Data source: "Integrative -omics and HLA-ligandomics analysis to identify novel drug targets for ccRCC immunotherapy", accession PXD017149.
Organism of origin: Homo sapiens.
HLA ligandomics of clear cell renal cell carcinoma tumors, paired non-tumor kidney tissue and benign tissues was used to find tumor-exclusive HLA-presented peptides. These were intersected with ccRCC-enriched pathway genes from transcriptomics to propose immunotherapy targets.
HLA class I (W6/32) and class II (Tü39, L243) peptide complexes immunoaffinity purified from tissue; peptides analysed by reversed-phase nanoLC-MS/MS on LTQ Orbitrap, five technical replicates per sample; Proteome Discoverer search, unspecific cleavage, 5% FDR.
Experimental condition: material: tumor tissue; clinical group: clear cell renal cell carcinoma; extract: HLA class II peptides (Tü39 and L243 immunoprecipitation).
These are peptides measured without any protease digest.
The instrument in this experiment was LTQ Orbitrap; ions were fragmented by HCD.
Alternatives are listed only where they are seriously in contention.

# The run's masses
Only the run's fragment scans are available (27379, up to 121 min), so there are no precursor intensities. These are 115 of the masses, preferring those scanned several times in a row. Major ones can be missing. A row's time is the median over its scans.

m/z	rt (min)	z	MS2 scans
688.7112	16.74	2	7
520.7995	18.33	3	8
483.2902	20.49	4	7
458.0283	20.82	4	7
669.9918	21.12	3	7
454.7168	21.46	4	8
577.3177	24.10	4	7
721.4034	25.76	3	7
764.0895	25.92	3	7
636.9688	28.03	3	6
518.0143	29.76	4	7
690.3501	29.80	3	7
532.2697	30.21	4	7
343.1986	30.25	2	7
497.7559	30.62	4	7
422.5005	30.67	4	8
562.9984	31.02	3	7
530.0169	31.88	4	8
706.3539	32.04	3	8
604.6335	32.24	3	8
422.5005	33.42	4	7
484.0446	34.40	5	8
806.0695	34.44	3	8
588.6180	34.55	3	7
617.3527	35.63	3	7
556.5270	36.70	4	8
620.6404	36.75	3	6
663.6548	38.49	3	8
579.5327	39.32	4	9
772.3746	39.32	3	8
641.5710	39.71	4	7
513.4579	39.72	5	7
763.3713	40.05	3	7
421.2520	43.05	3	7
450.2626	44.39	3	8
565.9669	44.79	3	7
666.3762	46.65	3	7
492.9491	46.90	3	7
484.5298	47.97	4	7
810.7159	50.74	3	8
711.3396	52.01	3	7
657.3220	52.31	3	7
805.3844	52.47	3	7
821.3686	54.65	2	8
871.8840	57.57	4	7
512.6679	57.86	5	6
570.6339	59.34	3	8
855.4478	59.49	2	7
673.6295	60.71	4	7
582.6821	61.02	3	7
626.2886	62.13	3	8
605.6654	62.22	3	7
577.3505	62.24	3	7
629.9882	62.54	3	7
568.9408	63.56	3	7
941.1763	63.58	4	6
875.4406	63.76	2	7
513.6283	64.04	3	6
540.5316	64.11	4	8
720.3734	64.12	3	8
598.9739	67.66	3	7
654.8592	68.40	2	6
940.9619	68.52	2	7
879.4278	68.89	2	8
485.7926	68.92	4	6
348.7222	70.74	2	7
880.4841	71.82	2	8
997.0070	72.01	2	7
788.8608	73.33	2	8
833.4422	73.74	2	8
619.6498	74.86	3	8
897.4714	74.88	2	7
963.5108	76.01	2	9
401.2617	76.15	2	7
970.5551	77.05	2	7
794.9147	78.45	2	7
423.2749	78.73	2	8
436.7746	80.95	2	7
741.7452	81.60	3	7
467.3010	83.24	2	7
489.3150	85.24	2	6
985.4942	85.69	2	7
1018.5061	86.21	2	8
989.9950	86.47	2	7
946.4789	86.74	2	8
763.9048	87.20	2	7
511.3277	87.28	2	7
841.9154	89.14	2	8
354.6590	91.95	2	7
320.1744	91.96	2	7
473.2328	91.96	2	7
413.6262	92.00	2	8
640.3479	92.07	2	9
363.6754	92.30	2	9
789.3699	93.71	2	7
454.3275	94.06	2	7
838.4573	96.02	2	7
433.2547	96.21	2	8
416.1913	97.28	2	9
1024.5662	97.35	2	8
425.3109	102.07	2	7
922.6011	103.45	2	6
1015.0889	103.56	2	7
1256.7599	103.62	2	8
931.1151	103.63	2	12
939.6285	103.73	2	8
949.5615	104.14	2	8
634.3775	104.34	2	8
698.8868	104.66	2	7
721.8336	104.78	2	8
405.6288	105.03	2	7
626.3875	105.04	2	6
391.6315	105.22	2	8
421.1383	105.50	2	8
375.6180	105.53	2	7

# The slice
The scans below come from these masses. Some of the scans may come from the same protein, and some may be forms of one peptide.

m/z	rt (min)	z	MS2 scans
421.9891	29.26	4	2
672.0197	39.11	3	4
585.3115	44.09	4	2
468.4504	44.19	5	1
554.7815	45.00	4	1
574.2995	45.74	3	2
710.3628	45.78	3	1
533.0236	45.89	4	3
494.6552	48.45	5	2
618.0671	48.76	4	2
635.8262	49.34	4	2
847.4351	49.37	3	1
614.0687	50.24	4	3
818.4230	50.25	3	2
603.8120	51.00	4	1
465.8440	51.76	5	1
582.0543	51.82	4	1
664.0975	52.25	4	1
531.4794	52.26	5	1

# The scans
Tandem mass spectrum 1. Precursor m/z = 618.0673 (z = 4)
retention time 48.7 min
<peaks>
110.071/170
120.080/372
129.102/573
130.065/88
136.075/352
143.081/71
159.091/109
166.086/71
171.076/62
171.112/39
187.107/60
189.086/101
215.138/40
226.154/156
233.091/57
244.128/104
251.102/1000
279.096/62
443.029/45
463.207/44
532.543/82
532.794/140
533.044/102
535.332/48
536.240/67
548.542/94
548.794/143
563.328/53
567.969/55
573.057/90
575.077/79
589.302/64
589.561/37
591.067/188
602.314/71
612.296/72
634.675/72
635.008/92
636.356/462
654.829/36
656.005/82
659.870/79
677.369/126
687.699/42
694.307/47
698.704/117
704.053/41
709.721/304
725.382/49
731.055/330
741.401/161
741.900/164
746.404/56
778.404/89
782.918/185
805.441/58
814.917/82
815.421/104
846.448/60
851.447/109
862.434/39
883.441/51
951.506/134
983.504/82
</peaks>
Labelled peaks: y2 at 244.128, y5 at 636.356, y11++ at 659.870, y12++ at 741.401, y13++ at 814.917, y14++ at 883.441, y14+++ at 589.302, y16++ at 983.504, y16+++ at 656.005, y17+++ at 698.704, y18+++ at 731.055, y18++++ at 548.542, b2 at 279.096, y7-H2O at 846.448, y13-CH4SO++ at 782.918, y14-CH4SO++ at 851.447, y16-CH4SO++ at 951.506, a2 at 251.102, int. PKSLH at 563.328, H immonium at 110.071, Y immonium at 136.075, y18++++ isotope at 548.794, y12++ isotope at 741.900, y13++ isotope at 815.421
Candidate: DYPKSLHM(+15.99)YANRLLDHRVPQ
Assignment confidence: 0.90

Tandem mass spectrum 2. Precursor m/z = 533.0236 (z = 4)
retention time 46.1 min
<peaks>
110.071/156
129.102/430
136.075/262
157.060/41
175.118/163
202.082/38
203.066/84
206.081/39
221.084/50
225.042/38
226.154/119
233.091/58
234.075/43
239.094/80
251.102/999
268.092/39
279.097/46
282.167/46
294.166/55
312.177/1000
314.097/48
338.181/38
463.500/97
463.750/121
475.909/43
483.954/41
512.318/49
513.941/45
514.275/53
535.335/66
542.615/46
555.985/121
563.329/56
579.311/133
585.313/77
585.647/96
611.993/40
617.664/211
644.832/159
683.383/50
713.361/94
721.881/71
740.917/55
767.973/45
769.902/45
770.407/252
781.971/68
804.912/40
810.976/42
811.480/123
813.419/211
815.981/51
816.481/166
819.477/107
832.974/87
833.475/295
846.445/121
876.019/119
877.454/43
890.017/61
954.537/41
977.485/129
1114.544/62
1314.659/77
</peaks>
Against scan 1, the neutral mass is about 340.17 Da lighter. The peaks in common include scan 1's b2. Shifted by that mass, divided by the ion's charge: that scan's y13++ to 644.832 (y10++ here), y14++ to 713.361 (y11++ here), y14+++ to 475.909 (y11+++ here), y16++ to 813.419 (y13++ here), y16+++ to 542.615 (y13+++ here).
Labelled peaks: y1 at 175.118, y2 at 312.177, y9++ at 579.311, y10++ at 644.832, y11++ at 713.361, y11+++ at 475.909, y12++ at 769.902, y13++ at 813.419, y13+++ at 542.615, y14+++ at 585.313, y15+++ at 617.664, y15++++ at 463.500, b2 at 279.097, y2-H2O at 294.166, y13-NH3++ at 804.912, a2 at 251.102, int. PK at 226.154, int. SLH at 338.181, int. PKSLH at 563.329, H immonium at 110.071, Y immonium at 136.075, y15++++ isotope at 463.750, y14+++ isotope at 585.647
Candidate: DYPKSLHMYANRLLDHR
Assignment confidence: 0.99

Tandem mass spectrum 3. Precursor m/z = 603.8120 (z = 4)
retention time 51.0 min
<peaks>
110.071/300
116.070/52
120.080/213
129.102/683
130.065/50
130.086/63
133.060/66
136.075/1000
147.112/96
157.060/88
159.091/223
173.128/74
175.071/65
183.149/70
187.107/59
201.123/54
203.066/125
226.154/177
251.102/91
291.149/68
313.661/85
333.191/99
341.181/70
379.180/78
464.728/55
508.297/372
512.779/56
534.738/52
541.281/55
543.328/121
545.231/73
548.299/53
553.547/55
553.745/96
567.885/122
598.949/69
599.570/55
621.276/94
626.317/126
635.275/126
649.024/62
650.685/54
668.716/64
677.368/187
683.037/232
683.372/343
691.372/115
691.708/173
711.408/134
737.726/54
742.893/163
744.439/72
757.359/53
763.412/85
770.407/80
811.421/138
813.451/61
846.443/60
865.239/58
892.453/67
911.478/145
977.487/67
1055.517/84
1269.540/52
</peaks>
Labelled peaks: y1 at 116.070, y4 at 508.297, y11++ at 677.368, y12++ at 742.893, y13++ at 811.421, y13+++ at 541.281, y15++ at 911.478, y16+++ at 650.685, y17+++ at 683.037, b2 at 203.066, b8++ at 464.728, a2 at 175.071, H immonium at 110.071, Y immonium at 136.075, y17+++ isotope at 683.372
Candidate: SDYPKSLHMYANRLLDHRVP
Assignment confidence: 0.90
Probable second peptide in the scan: QGRFHMYEGYPLWK [z=3] - y1 at 147.112, y2 at 333.191, y4 at 543.328, b5 at 626.317, b6 at 757.359, y6 at 763.412, y7 at 892.453, y8 at 1055.517, b10 at 1269.540

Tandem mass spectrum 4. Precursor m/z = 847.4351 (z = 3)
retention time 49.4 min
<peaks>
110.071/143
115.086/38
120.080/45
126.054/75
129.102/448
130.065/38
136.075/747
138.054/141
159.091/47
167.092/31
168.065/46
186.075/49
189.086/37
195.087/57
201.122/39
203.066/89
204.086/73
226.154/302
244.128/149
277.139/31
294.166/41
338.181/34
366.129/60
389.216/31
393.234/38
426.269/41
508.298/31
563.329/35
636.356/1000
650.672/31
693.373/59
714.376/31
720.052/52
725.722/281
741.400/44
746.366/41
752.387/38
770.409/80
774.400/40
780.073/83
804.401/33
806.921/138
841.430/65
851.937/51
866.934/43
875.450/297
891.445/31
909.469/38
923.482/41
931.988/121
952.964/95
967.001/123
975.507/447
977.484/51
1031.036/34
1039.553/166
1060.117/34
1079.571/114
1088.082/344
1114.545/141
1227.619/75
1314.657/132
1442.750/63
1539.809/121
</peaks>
Relative to scan 3, this peptide measures about 128.06 Da heavier. The peaks in common include scan 3's b2. Shifted by that mass, divided by the ion's charge: that scan's y1 to 244.128 (y2 here), y4 to 636.356 (y5 here), y11++ to 741.400 (y12++ here), y12++ to 806.921 (y13++ here), y13++ to 875.450 (y14++ here).
Labelled peaks: y2 at 244.128, y5 at 636.356, y12++ at 741.400, y13++ at 806.921, y14++ at 875.450, y15++ at 931.988, y16++ at 975.507, y17++ at 1039.553, y18++ at 1088.082, y18+++ at 725.722, y19+++ at 780.073, b2 at 203.066, b3 at 366.129, b16++ at 952.964, y14-NH3++ at 866.934, y15-NH3++ at 923.482, y16-NH3++ at 967.001, y17-NH3++ at 1031.036, y18-NH3++ at 1079.571, prec-H2O+++ at 841.430, int. SL at 201.122, int. PK at 226.154, int. HR at 294.166, int. SLH at 338.181, int. YPK at 389.216, int. HRV at 393.234, int. PKSL at 426.269, int. PKSLH at 563.329, H immonium at 110.071, Y immonium at 136.075
Candidate: SDYPKSLHMYANRLLDHRVPQ
Assignment confidence: 0.99

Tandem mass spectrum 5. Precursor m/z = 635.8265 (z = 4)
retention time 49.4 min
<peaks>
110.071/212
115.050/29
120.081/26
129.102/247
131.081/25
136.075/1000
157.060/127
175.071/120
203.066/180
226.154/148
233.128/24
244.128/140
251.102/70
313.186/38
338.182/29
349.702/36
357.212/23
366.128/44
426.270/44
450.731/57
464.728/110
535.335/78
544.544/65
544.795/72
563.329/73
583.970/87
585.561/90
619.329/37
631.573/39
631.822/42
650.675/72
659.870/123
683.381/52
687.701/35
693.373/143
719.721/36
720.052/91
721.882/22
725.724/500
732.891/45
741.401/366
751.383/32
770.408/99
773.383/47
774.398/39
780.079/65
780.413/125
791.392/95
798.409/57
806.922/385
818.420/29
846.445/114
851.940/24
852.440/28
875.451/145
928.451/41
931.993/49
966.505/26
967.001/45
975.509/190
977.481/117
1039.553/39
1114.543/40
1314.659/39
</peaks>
The same neutral mass as scan 4, in a different charge state and at about the same time. The peaks in common include scan 4's y12++, y13++, y14++, y15++, y16++, y17++, y18+++ and y19+++.
Labelled peaks: y2 at 244.128, y6 at 751.383, y11++ at 659.870, y12++ at 741.401, y13++ at 806.922, y14++ at 875.451, y14+++ at 583.970, y15++ at 931.993, y16++ at 975.509, y16+++ at 650.675, y17++ at 1039.553, y17+++ at 693.373, y18+++ at 725.724, y18++++ at 544.544, y19+++ at 780.079, y20+++ at 818.420, b2 at 203.066, b3 at 366.128, b7 at 791.392, b8 at 928.451, b8++ at 464.728, y5-NH3 at 619.329, y12-NH3++ at 732.891, y13-NH3++ at 798.409, y16-H2O++ at 966.505, y16-NH3++ at 967.001, b7-H2O at 773.383, a2 at 175.071, prec-NH3++++ at 631.573, int. PK at 226.154, int. PKS at 313.186, int. SLH at 338.182, int. PKSL at 426.270, int. PKSLH at 563.329, H immonium at 110.071, Y immonium at 136.075, y18++++ isotope at 544.795, prec-NH3++++ isotope at 631.822, y19+++ isotope at 780.413
Candidate: SDYPKSLHMYANRLLDHRVPQ
Assignment confidence: 0.99

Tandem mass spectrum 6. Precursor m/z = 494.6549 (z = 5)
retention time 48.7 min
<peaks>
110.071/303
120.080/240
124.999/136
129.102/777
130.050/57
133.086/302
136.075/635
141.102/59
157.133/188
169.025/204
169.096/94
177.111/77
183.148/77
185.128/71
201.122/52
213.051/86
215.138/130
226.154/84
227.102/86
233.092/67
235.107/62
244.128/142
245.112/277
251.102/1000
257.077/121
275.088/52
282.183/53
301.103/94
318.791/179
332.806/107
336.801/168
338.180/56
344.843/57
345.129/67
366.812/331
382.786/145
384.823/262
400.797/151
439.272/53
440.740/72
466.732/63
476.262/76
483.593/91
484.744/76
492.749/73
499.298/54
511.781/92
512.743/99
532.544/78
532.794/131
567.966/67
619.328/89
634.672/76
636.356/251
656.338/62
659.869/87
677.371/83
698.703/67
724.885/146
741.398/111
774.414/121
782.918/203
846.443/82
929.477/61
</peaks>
The same neutral mass as scan 1, at another charge and at about the same time. The peaks in common include scan 1's y2, y5, y11++, y12++ and y17+++.
Labelled peaks: y2 at 244.128, y4 at 499.298, y5 at 636.356, y11++ at 659.869, y12++ at 741.398, y17+++ at 698.703, y1-NH3 at 130.050, y2-NH3 at 227.102, y5-NH3 at 619.328, a2 at 251.102, int. SLH at 338.180, H immonium at 110.071, Y immonium at 136.075
Candidate: DYPKSLHM(+15.99)YANRLLDHRVPQ
Assignment confidence: 0.90

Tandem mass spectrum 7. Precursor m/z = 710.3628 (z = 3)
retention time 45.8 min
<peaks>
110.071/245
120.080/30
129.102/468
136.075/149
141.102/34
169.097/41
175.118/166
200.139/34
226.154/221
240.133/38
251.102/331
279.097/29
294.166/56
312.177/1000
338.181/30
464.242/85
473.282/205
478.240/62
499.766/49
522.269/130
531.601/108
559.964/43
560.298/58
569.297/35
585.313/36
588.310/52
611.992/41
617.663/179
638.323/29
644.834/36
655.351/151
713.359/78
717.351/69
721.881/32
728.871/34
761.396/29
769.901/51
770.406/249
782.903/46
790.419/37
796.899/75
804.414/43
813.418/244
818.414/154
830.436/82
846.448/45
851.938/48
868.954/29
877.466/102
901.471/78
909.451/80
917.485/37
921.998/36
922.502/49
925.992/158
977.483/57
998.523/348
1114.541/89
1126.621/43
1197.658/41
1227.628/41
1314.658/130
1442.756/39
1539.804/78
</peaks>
Same neutral mass as scan 2, at another charge and at about the same time. Shared peaks include that scan's y1, y2, y10++, y11++, y12++, y13++, y14+++ and y15+++.
Labelled peaks: y1 at 175.118, y2 at 312.177, y10++ at 644.834, y11++ at 713.359, y12++ at 769.901, y13++ at 813.418, y14++ at 877.466, y14+++ at 585.313, y15++ at 925.992, y15+++ at 617.663, b2 at 279.097, b14++ at 851.938, b15++ at 909.451, y2-H2O at 294.166, y12-NH3++ at 761.396, y13-H2O++ at 804.414, y14-NH3++ at 868.954, y15-NH3++ at 917.485, y16-H2O++ at 998.523, a2 at 251.102, int. PK at 226.154, int. SLH at 338.181, H immonium at 110.071, Y immonium at 136.075
Candidate: DYPKSLHMYANRLLDHR
Assignment confidence: 0.99

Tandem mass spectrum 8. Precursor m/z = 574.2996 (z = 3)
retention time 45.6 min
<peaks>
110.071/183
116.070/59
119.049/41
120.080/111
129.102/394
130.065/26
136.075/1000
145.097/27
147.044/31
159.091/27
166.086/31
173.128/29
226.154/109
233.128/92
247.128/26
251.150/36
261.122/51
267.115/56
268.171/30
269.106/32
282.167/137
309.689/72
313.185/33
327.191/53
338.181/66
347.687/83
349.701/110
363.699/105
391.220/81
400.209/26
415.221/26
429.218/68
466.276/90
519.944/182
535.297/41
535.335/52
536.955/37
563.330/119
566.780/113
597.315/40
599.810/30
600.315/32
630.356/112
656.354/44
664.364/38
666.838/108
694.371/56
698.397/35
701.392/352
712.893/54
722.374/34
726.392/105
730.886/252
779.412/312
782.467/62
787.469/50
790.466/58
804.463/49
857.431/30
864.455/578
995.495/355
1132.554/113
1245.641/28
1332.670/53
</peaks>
Labelled peaks: y2 at 247.128, y5 at 630.356, y6 at 701.392, y7 at 864.455, y8 at 995.495, y9 at 1132.554, y9++ at 566.780, y10 at 1245.641, y11 at 1332.670, y11++ at 666.838, y12++ at 730.886, y13++ at 779.412, y13+++ at 519.944, b2 at 261.122, b6 at 726.392, b6++ at 363.699, b7 at 857.431, b7++ at 429.218, y12-NH3++ at 722.374, a2 at 233.128, a6 at 698.397, int. PK at 226.154, int. LH at 251.150, int. HM at 269.106, int. PKS at 313.185, int. SLH at 338.181, int. KSLH at 466.276, int. PKSLH at 563.330, int. PKSLHM at 694.371, H immonium at 110.071, Y immonium at 136.075
Candidate: YPKSLHMYANRLLD
Assignment confidence: 0.99

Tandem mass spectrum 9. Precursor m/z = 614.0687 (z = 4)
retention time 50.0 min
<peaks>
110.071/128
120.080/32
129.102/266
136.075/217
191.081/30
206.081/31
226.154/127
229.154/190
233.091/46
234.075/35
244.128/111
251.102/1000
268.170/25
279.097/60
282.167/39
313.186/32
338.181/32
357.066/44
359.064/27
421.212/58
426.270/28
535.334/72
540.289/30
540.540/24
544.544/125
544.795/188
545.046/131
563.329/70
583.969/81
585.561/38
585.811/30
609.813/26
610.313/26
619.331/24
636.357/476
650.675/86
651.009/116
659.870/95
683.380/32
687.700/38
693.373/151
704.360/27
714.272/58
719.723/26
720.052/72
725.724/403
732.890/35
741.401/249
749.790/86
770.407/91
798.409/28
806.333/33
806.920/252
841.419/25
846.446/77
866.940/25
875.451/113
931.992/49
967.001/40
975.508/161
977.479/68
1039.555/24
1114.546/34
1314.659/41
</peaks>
Compared with scan 6, this peptide measures about 15.99 Da lighter. Recurring here: scan 6's y2, y5, y11++ and y12++. Moved by the same mass, divided by the ion's charge: scan 6's y17+++ to 693.373.
Labelled peaks: y2 at 244.128, y5 at 636.357, y11++ at 659.870, y12++ at 741.401, y13++ at 806.920, y14++ at 875.451, y14+++ at 583.969, y15++ at 931.992, y16++ at 975.508, y16+++ at 650.675, y17++ at 1039.555, y17+++ at 693.373, y18+++ at 725.724, y18++++ at 544.544, b2 at 279.097, b6 at 704.360, b7 at 841.419, b7++ at 421.212, y5-NH3 at 619.331, y12-NH3++ at 732.890, y13-NH3++ at 798.409, y14-NH3++ at 866.940, y16-NH3++ at 967.001, a2 at 251.102, prec-NH3++++ at 609.813, int. PK at 226.154, int. PKS at 313.186, int. SLH at 338.181, int. PKSL at 426.270, int. PKSLH at 563.329, H immonium at 110.071, Y immonium at 136.075, y18++++ isotope at 544.795, y18++++ 2nd isotope at 545.046, y16+++ isotope at 651.009
Candidate: DYPKSLHMYANRLLDHRVPQ
Assignment confidence: 0.99

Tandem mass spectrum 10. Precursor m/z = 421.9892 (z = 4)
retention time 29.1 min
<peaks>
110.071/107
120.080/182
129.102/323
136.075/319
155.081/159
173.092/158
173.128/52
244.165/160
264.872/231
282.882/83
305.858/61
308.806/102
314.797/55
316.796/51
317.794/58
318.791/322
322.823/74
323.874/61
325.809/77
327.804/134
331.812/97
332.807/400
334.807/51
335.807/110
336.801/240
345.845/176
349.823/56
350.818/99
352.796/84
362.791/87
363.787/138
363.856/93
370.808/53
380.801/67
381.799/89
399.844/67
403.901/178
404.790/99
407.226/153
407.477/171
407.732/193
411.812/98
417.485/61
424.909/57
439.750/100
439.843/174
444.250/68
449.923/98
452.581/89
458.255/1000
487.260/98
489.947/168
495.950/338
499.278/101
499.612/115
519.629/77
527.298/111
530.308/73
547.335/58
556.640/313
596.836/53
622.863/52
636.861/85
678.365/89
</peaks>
Labelled peaks: y6 at 487.260, y9++ at 407.732, y10++ at 458.255, b16+++ at 527.298, prec-H2O++++ at 417.485
Candidate: KAKAKDQTKAQAAAPAS
Assignment confidence: 0.45

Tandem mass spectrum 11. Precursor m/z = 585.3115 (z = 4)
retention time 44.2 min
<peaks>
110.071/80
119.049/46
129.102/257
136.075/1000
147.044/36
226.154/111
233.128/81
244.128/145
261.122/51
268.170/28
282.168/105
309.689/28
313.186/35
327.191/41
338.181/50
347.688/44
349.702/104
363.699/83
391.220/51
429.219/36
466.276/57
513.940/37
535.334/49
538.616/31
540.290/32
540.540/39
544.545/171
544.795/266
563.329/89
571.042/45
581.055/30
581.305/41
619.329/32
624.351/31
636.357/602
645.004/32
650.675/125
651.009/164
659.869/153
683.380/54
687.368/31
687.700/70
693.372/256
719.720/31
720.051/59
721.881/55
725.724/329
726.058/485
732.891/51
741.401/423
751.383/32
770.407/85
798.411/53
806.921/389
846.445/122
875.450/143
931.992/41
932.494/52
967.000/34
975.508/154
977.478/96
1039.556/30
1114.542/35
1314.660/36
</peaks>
Relative to scan 9, the neutral mass is about 115.03 Da lighter. Recurring here: that scan's y14++, y15++, y16++, y16+++, y17++, y17+++, y18+++ and y18++++. Shifted by that mass, divided by the ion's charge: scan 9's b7++ to 363.699 (b6++ here).
Labelled peaks: y2 at 244.128, y5 at 636.357, y6 at 751.383, y10++ at 624.351, y11++ at 659.869, y12++ at 741.401, y13++ at 806.921, y14++ at 875.450, y15++ at 931.992, y16++ at 975.508, y16+++ at 650.675, y17++ at 1039.556, y17+++ at 693.372, y18+++ at 725.724, y18++++ at 544.545, b2 at 261.122, b6++ at 363.699, b7++ at 429.219, y5-NH3 at 619.329, y12-NH3++ at 732.891, y13-NH3++ at 798.411, y16-NH3++ at 967.000, a2 at 233.128, prec-NH3++++ at 581.055, int. PK at 226.154, int. PKS at 313.186, int. SLH at 338.181, int. KSLH at 466.276, int. PKSLH at 563.329, H immonium at 110.071, Y immonium at 136.075, y18++++ isotope at 544.795, prec-NH3++++ isotope at 581.305, y16+++ isotope at 651.009, y18+++ isotope at 726.058, y15++ isotope at 932.494
Candidate: YPKSLHMYANRLLDHRVPQ
Assignment confidence: 0.99

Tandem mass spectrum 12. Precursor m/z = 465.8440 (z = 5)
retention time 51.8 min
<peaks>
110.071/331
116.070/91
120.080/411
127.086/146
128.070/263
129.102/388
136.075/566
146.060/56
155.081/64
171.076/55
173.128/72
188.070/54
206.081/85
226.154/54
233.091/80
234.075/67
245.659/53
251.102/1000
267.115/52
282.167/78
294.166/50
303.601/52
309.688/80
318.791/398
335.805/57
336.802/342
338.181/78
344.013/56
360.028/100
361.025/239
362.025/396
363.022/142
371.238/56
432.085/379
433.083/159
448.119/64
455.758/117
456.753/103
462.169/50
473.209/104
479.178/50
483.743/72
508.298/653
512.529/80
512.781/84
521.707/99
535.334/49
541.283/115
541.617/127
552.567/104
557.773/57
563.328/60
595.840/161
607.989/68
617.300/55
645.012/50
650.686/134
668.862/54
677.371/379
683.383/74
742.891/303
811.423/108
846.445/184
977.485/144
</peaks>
Compared with scan 3, this peptide measures about 87.04 Da lighter. Shared peaks include that scan's y1, y4, y11++, y12++, y13++, y13+++ and y16+++.
Labelled peaks: y1 at 116.070, y3 at 371.238, y4 at 508.298, y10++ at 595.840, y11++ at 677.371, y12++ at 742.891, y13++ at 811.423, y13+++ at 541.283, y15+++ at 607.989, y16+++ at 650.686, y11-NH3++ at 668.862, a2 at 251.102, int. SLH at 338.181, int. PKSLH at 563.328, H immonium at 110.071, Y immonium at 136.075, y13+++ isotope at 541.617
Candidate: DYPKSLHMYANRLLDHRVP
Assignment confidence: 0.99

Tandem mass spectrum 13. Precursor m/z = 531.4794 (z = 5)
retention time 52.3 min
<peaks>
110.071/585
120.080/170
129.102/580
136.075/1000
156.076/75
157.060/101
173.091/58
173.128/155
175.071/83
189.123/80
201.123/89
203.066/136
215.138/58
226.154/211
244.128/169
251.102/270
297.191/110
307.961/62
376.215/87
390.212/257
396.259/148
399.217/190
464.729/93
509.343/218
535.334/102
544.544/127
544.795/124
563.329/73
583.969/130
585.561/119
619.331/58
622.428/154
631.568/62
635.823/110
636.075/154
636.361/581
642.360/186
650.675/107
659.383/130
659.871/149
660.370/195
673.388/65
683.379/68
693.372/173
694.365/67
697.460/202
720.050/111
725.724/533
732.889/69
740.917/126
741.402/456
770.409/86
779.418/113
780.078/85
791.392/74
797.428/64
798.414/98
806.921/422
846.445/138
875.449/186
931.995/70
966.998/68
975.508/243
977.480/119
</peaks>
Against scan 4, the neutral mass is about 113.08 Da heavier. Shared peaks include scan 4's y5, y12++, y13++, y14++, y15++, y16++, y18+++ and y19+++.
Labelled peaks: y2 at 244.128, y5 at 636.361, y11++ at 659.871, y12++ at 741.402, y13++ at 806.921, y14++ at 875.449, y14+++ at 583.969, y15++ at 931.995, y16++ at 975.508, y16+++ at 650.675, y17+++ at 693.372, y18+++ at 725.724, y19+++ at 780.078, b2 at 201.123, b7 at 791.392, y5-NH3 at 619.331, y12-NH3++ at 732.889, y13-NH3++ at 798.414, y16-NH3++ at 966.998, a2 at 173.128, int. SD-CO at 175.071, int. SD at 203.066, int. PK at 226.154, int. PKSLH at 563.329, int. PKSLHM at 694.365, H immonium at 110.071, Y immonium at 136.075, y11++ isotope at 660.370
Candidate: LSDYPKSLHMYANRLLDHRVPQ
Assignment confidence: 0.99

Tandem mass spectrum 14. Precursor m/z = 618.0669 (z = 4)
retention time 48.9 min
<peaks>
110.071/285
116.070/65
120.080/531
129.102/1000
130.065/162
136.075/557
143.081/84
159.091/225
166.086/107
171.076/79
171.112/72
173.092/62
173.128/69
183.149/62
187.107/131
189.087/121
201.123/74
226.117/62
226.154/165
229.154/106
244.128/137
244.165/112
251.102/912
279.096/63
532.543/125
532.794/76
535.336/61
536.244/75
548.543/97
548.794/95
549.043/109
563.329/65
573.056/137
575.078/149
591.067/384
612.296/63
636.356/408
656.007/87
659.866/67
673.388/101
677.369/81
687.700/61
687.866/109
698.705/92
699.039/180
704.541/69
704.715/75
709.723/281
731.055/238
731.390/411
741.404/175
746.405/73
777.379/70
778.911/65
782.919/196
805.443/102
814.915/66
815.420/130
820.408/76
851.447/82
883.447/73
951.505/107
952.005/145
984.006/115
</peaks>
The same neutral mass as scan 6, at another charge and at about the same time. Recurring here: scan 6's y2, y5, y11++, y12++ and y17+++.
Labelled peaks: y2 at 244.128, y5 at 636.356, y11++ at 659.866, y12++ at 741.404, y13++ at 814.915, y14++ at 883.447, y16+++ at 656.007, y17+++ at 698.705, y18+++ at 731.055, y18++++ at 548.543, b2 at 279.096, y2-H2O at 226.117, y13-CH4SO++ at 782.919, y14-CH4SO++ at 851.447, a2 at 251.102, int. PKSLH at 563.329, H immonium at 110.071, Y immonium at 136.075, y18++++ isotope at 548.794, y18++++ 2nd isotope at 549.043, y17+++ isotope at 699.039, y18+++ isotope at 731.390
Candidate: DYPKSLHM(+15.99)YANRLLDHRVPQ
Assignment confidence: 0.90

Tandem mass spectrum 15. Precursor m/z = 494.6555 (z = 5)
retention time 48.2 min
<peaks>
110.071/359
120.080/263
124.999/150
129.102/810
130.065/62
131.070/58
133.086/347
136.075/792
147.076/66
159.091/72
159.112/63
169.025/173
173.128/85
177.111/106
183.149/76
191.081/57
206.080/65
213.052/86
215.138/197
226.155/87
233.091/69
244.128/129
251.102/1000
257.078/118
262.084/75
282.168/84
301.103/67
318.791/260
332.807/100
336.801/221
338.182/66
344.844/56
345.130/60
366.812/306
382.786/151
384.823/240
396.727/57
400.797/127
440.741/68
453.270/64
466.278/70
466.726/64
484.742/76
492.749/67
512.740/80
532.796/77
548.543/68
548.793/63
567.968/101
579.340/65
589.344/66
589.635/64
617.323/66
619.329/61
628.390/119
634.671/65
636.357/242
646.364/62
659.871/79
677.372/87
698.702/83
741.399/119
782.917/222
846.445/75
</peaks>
Same neutral mass as scan 1, in a different charge state and at about the same time. Shared peaks include scan 1's y2, y5, y11++, y12++ and y17+++.
Labelled peaks: y1 at 147.076, y2 at 244.128, y5 at 636.357, y11++ at 659.871, y12++ at 741.399, y17+++ at 698.702, y5-NH3 at 619.329, a2 at 251.102, int. SLH at 338.182, int. KSLH at 466.278, H immonium at 110.071, Y immonium at 136.075
Candidate: DYPKSLHM(+15.99)YANRLLDHRVPQ
Assignment confidence: 0.90

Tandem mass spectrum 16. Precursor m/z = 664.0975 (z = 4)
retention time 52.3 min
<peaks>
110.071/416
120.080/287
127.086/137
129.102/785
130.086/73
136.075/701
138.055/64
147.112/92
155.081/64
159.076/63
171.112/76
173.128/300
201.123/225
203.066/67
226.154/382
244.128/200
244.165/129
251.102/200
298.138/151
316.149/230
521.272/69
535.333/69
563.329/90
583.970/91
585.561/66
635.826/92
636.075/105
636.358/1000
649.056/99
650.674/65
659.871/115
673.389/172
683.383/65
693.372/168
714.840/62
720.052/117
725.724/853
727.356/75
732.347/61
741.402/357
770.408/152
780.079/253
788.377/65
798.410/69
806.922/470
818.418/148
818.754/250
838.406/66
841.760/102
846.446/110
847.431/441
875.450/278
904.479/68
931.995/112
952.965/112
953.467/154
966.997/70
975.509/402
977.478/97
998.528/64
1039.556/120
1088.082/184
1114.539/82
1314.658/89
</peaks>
Same neutral mass as scan 13, in a different charge state and at about the same time. The peaks in common include that scan's y14++, y14+++, y15++, y16++, y16+++, y17+++, y18+++ and y19+++.
Labelled peaks: y2 at 244.128, y5 at 636.358, y11++ at 659.871, y12++ at 741.402, y13++ at 806.922, y14++ at 875.450, y14+++ at 583.970, y15++ at 931.995, y16++ at 975.509, y16+++ at 650.674, y17++ at 1039.556, y17+++ at 693.372, y18++ at 1088.082, y18+++ at 725.724, y19+++ at 780.079, y20+++ at 818.418, y21+++ at 847.431, y21++++ at 635.826, b2 at 201.123, b3 at 316.149, b8 at 904.479, b9++ at 521.272, y13-NH3++ at 798.410, y16-NH3++ at 966.997, b3-H2O at 298.138, a2 at 173.128, int. SD at 203.066, int. PK at 226.154, int. PKSLH at 563.329, H immonium at 110.071, Y immonium at 136.075, y21++++ isotope at 636.075, y20+++ isotope at 818.754
Candidate: LSDYPKSLHMYANRLLDHRVPQ
Assignment confidence: 0.99

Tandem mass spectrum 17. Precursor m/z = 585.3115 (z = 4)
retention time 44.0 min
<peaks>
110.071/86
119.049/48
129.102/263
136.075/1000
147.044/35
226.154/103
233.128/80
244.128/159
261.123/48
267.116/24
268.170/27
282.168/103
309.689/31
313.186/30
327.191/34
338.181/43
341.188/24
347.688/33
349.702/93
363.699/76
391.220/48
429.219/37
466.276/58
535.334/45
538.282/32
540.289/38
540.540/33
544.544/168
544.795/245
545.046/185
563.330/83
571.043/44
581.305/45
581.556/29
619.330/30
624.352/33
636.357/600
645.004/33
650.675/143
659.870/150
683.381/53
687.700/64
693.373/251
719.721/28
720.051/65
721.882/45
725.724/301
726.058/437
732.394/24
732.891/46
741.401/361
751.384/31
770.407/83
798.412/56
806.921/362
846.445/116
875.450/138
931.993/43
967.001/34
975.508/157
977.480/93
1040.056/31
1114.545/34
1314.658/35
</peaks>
The same precursor as scan 11 and at about the same time. Recurring here: that scan's y13++, y14++, y15++, y16++, y16+++, y17+++, y18+++ and y18++++.
Labelled peaks: y2 at 244.128, y5 at 636.357, y6 at 751.384, y10++ at 624.352, y11++ at 659.870, y12++ at 741.401, y13++ at 806.921, y13+++ at 538.282, y14++ at 875.450, y15++ at 931.993, y16++ at 975.508, y16+++ at 650.675, y17+++ at 693.373, y18+++ at 725.724, y18++++ at 544.544, b2 at 261.123, b6++ at 363.699, b7++ at 429.219, y5-NH3 at 619.330, y12-H2O++ at 732.394, y12-NH3++ at 732.891, y13-NH3++ at 798.412, y16-NH3++ at 967.001, a2 at 233.128, int. PK at 226.154, int. PKS at 313.186, int. SLH at 338.181, int. KSLH at 466.276, int. PKSLH at 563.330, H immonium at 110.071, Y immonium at 136.075, y18++++ isotope at 544.795, y18++++ 2nd isotope at 545.046, y18+++ isotope at 726.058
Candidate: YPKSLHMYANRLLDHRVPQ
Assignment confidence: 0.99

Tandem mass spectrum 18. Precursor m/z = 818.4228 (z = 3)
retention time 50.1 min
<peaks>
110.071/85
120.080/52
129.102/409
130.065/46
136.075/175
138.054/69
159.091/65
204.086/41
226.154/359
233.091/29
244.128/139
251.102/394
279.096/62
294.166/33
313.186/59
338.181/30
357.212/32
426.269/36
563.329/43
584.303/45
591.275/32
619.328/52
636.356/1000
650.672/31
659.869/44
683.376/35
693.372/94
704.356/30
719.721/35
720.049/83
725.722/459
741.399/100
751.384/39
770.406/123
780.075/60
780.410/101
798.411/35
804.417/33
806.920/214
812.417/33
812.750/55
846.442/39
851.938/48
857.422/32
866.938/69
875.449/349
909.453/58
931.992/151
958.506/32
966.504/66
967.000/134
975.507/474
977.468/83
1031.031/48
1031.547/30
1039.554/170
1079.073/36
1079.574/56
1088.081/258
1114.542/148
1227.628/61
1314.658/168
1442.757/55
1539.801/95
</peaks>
The same neutral mass as scan 9, at another charge and at about the same time. Shared peaks include scan 9's y12++, y13++, y14++, y15++, y16++, y17++, y17+++ and y18+++.
Labelled peaks: y2 at 244.128, y5 at 636.356, y6 at 751.384, y11++ at 659.869, y12++ at 741.399, y13++ at 806.920, y14++ at 875.449, y15++ at 931.992, y16++ at 975.507, y17++ at 1039.554, y17+++ at 693.372, y18++ at 1088.081, y18+++ at 725.722, y19+++ at 780.075, b2 at 279.096, b5 at 591.275, b6 at 704.356, b14++ at 851.938, b15++ at 909.453, y5-NH3 at 619.328, y13-NH3++ at 798.411, y14-NH3++ at 866.938, y16-H2O++ at 966.504, y16-NH3++ at 967.000, y17-NH3++ at 1031.031, y18-H2O++ at 1079.073, y18-NH3++ at 1079.574, a2 at 251.102, prec-H2O+++ at 812.417, prec-NH3+++ at 812.750, int. PK at 226.154, int. HR at 294.166, int. PKS at 313.186, int. SLH at 338.181, int. PKSL at 426.269, int. PKSLH at 563.329, H immonium at 110.071, Y immonium at 136.075, y19+++ isotope at 780.410
Candidate: DYPKSLHMYANRLLDHRVPQ
Assignment confidence: 0.99

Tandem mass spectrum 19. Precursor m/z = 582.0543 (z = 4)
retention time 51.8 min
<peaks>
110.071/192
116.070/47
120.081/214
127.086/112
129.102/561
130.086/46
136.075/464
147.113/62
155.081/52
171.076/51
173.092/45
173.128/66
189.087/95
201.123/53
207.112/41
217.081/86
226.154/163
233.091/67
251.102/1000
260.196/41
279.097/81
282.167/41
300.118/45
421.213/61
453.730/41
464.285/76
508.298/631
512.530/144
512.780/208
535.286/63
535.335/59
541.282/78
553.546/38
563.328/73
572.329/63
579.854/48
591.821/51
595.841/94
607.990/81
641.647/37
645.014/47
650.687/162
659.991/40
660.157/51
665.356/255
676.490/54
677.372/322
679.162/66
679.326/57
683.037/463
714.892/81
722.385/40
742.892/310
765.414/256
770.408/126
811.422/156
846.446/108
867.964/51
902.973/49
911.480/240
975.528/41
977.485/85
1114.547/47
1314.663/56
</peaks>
Same neutral mass as scan 12, in a different charge state and at about the same time. The peaks in common include that scan's y4, y10++, y11++, y12++, y13++, y13+++, y15+++ and y16+++.
Labelled peaks: y1 at 116.070, y4 at 508.298, y10++ at 595.841, y11++ at 677.372, y12++ at 742.892, y13++ at 811.422, y13+++ at 541.282, y14++ at 867.964, y15++ at 911.480, y15+++ at 607.990, y16++ at 975.528, y16+++ at 650.687, y17+++ at 683.037, y17++++ at 512.530, b2 at 279.097, b7++ at 421.213, y15-NH3++ at 902.973, a2 at 251.102, int. SL-CO at 173.128, int. SL at 201.123, int. PK at 226.154, int. PKSLH at 563.328, H immonium at 110.071, Y immonium at 136.075, y17++++ isotope at 512.780
Candidate: DYPKSLHMYANRLLDHRVP
Assignment confidence: 0.99

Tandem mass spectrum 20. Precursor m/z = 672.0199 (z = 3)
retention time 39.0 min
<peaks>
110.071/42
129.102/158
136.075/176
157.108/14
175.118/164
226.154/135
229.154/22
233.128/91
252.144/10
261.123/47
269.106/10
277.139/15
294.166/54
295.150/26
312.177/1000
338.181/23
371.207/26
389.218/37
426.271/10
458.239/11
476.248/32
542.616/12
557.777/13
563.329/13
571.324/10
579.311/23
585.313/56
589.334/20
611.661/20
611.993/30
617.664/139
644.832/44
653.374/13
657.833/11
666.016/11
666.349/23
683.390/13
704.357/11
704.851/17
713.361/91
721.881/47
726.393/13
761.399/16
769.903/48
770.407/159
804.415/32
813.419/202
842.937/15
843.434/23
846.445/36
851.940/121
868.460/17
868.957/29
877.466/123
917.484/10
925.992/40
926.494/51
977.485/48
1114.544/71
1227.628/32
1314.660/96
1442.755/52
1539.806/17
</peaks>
Compared with scan 2, the neutral mass is about 115.03 Da lighter. Recurring here: that scan's y9++, y10++, y11++, y12++, y13++, y13+++, y14+++ and y15+++.
Labelled peaks: y1 at 175.118, y2 at 312.177, y5 at 653.374, y9++ at 579.311, y10++ at 644.832, y11++ at 713.361, y12++ at 769.903, y13++ at 813.419, y13+++ at 542.616, y14++ at 877.466, y14+++ at 585.313, y15++ at 925.992, y15+++ at 617.664, b2 at 261.123, b3 at 389.218, b4 at 476.248, b5 at 589.334, b6 at 726.393, b14++ at 851.940, y1-H2O at 157.108, y2-H2O at 294.166, y2-NH3 at 295.150, y11-H2O++ at 704.357, y11-NH3++ at 704.851, y13-H2O++ at 804.415, y14-H2O++ at 868.460, y14-NH3++ at 868.957, y15-NH3++ at 917.484, b3-H2O at 371.207, b4-H2O at 458.239, b5-H2O at 571.324, b14-H2O++ at 842.937, b14-NH3++ at 843.434, a2 at 233.128, prec-H2O+++ at 666.016, prec-NH3+++ at 666.349, int. PK at 226.154, int. HM at 269.106, int. SLH at 338.181, int. PKSL at 426.271, int. PKSLH at 563.329, H immonium at 110.071, Y immonium at 136.075, y15++ isotope at 926.494
Candidate: YPKSLHMYANRLLDHR
Assignment confidence: 0.99

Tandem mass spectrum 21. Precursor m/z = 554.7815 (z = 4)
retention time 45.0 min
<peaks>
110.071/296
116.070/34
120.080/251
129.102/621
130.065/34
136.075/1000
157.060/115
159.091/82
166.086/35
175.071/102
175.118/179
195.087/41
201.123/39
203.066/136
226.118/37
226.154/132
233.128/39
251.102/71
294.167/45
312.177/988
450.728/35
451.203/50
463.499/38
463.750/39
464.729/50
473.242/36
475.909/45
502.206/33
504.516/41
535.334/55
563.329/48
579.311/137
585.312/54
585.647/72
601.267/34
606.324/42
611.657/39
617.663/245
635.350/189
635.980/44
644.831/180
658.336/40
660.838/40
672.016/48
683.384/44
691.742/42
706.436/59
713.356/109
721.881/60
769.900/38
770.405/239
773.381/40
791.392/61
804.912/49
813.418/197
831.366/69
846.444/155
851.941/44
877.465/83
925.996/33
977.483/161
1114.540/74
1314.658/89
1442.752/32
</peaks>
Relative to scan 7, this peptide measures about 87.03 Da heavier. Recurring here: scan 7's y10++, y11++, y12++, y13++, y14++, y14+++, y15++ and y15+++.
Labelled peaks: y1 at 175.118, y2 at 312.177, y9++ at 579.311, y10++ at 644.831, y11++ at 713.356, y11+++ at 475.909, y12++ at 769.900, y13++ at 813.418, y14++ at 877.465, y14+++ at 585.312, y15++ at 925.996, y15+++ at 617.663, y15++++ at 463.499, y16+++ at 672.016, b2 at 203.066, b7 at 791.392, b8++ at 464.729, y2-H2O at 294.167, y13-NH3++ at 804.912, b7-H2O at 773.381, a2 at 175.071, int. SL at 201.123, int. PK at 226.154, int. PKSLH at 563.329, H immonium at 110.071, Y immonium at 136.075, y15++++ isotope at 463.750, y14+++ isotope at 585.647
Candidate: SDYPKSLHMYANRLLDHR
Assignment confidence: 0.99

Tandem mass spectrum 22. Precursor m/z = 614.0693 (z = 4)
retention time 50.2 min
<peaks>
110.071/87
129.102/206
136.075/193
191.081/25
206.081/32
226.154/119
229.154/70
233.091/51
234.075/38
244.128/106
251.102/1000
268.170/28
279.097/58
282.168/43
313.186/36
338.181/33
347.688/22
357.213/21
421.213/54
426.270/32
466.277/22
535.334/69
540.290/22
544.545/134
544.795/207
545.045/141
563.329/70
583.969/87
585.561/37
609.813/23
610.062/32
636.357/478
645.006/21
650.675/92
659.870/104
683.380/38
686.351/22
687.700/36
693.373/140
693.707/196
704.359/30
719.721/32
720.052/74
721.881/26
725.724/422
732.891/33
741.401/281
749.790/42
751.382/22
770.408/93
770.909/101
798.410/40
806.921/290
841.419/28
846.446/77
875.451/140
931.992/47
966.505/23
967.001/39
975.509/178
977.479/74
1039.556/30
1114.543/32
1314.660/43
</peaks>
The same neutral mass as scan 18, at another charge and at about the same time. The peaks in common include that scan's y12++, y13++, y14++, y15++, y16++, y17++, y17+++ and y18+++.
Labelled peaks: y2 at 244.128, y5 at 636.357, y6 at 751.382, y11++ at 659.870, y12++ at 741.401, y13++ at 806.921, y14++ at 875.451, y14+++ at 583.969, y15++ at 931.992, y16++ at 975.509, y16+++ at 650.675, y17++ at 1039.556, y17+++ at 693.373, y18+++ at 725.724, y18++++ at 544.545, b2 at 279.097, b6 at 704.359, b7 at 841.419, b7++ at 421.213, y12-NH3++ at 732.891, y13-NH3++ at 798.410, y16-H2O++ at 966.505, y16-NH3++ at 967.001, b6-H2O at 686.351, a2 at 251.102, prec-NH3++++ at 609.813, int. PK at 226.154, int. PKS at 313.186, int. SLH at 338.181, int. PKSL at 426.270, int. KSLH at 466.277, int. PKSLH at 563.329, H immonium at 110.071, Y immonium at 136.075, y18++++ isotope at 544.795, y18++++ 2nd isotope at 545.045, prec-NH3++++ isotope at 610.062, y17+++ isotope at 693.707
Candidate: DYPKSLHMYANRLLDHRVPQ
Assignment confidence: 0.99

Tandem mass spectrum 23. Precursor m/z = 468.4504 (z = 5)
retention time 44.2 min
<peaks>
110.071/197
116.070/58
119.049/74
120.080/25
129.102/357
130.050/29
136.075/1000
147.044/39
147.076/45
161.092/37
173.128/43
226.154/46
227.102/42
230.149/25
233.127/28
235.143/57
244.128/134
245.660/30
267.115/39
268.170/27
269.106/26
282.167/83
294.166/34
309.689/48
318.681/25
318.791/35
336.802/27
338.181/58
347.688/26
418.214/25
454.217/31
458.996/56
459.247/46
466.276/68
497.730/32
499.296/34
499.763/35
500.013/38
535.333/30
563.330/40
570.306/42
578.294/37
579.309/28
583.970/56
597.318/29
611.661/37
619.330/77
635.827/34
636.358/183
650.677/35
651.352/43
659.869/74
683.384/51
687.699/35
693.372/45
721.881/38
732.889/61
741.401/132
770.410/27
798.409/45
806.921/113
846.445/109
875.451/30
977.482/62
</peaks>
Same neutral mass as scan 11, at another charge and at about the same time. Shared peaks include that scan's y2, y5, y11++, y12++, y13++, y14++, y16+++ and y17+++.
Labelled peaks: y1 at 147.076, y2 at 244.128, y4 at 499.296, y5 at 636.358, y5++ at 318.681, y11++ at 659.869, y12++ at 741.401, y13++ at 806.921, y14++ at 875.451, y14+++ at 583.970, y16+++ at 650.677, y17+++ at 693.372, y1-NH3 at 130.050, y2-NH3 at 227.102, y5-NH3 at 619.330, y11-NH3++ at 651.352, y12-NH3++ at 732.889, y13-NH3++ at 798.409, a2 at 233.127, int. PK at 226.154, int. HM at 269.106, int. HR at 294.166, int. SLH at 338.181, int. KSLH at 466.276, int. PKSLH at 563.330, H immonium at 110.071, Y immonium at 136.075
Candidate: YPKSLHMYANRLLDHRVPQ
Assignment confidence: 0.99

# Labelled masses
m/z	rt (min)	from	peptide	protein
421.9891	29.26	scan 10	KAKAKDQTKAQAAAPAS (only a guess)	RPL29, if the peptide is right
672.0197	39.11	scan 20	YPKSLHMYANRLLDHR	APOB
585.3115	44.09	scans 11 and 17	YPKSLHMYANRLLDHRVPQ	APOB
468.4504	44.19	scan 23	YPKSLHMYANRLLDHRVPQ	APOB
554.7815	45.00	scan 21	SDYPKSLHMYANRLLDHR	APOB
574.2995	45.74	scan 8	YPKSLHMYANRLLD	APOB
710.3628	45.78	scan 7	DYPKSLHMYANRLLDHR	APOB
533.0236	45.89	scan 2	DYPKSLHMYANRLLDHR	APOB
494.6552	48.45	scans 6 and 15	DYPKSLHM(+15.99)YANRLLDHRVPQ	APOB
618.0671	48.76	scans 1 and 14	DYPKSLHM(+15.99)YANRLLDHRVPQ	APOB
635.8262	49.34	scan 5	SDYPKSLHMYANRLLDHRVPQ	APOB
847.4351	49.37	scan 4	SDYPKSLHMYANRLLDHRVPQ	APOB
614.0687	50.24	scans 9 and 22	DYPKSLHMYANRLLDHRVPQ	APOB
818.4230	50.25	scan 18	DYPKSLHMYANRLLDHRVPQ	APOB
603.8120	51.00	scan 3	SDYPKSLHMYANRLLDHRVP	APOB
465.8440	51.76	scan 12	DYPKSLHMYANRLLDHRVP	APOB
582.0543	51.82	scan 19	DYPKSLHMYANRLLDHRVP	APOB
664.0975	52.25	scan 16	LSDYPKSLHMYANRLLDHRVPQ	APOB
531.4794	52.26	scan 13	LSDYPKSLHMYANRLLDHRVPQ	APOB

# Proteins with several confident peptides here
- Scans 1, 2, 3, 4, 5, 6, 7, 8, 9, 11, 12, 13, 14, 15, 16, 17, 18, 19, 20, 21, 22 and 23: 10 peptides of Apolipoprotein B-100 (APOB, P04114). These scans cover residues 1197-1218 of its 4563 residues.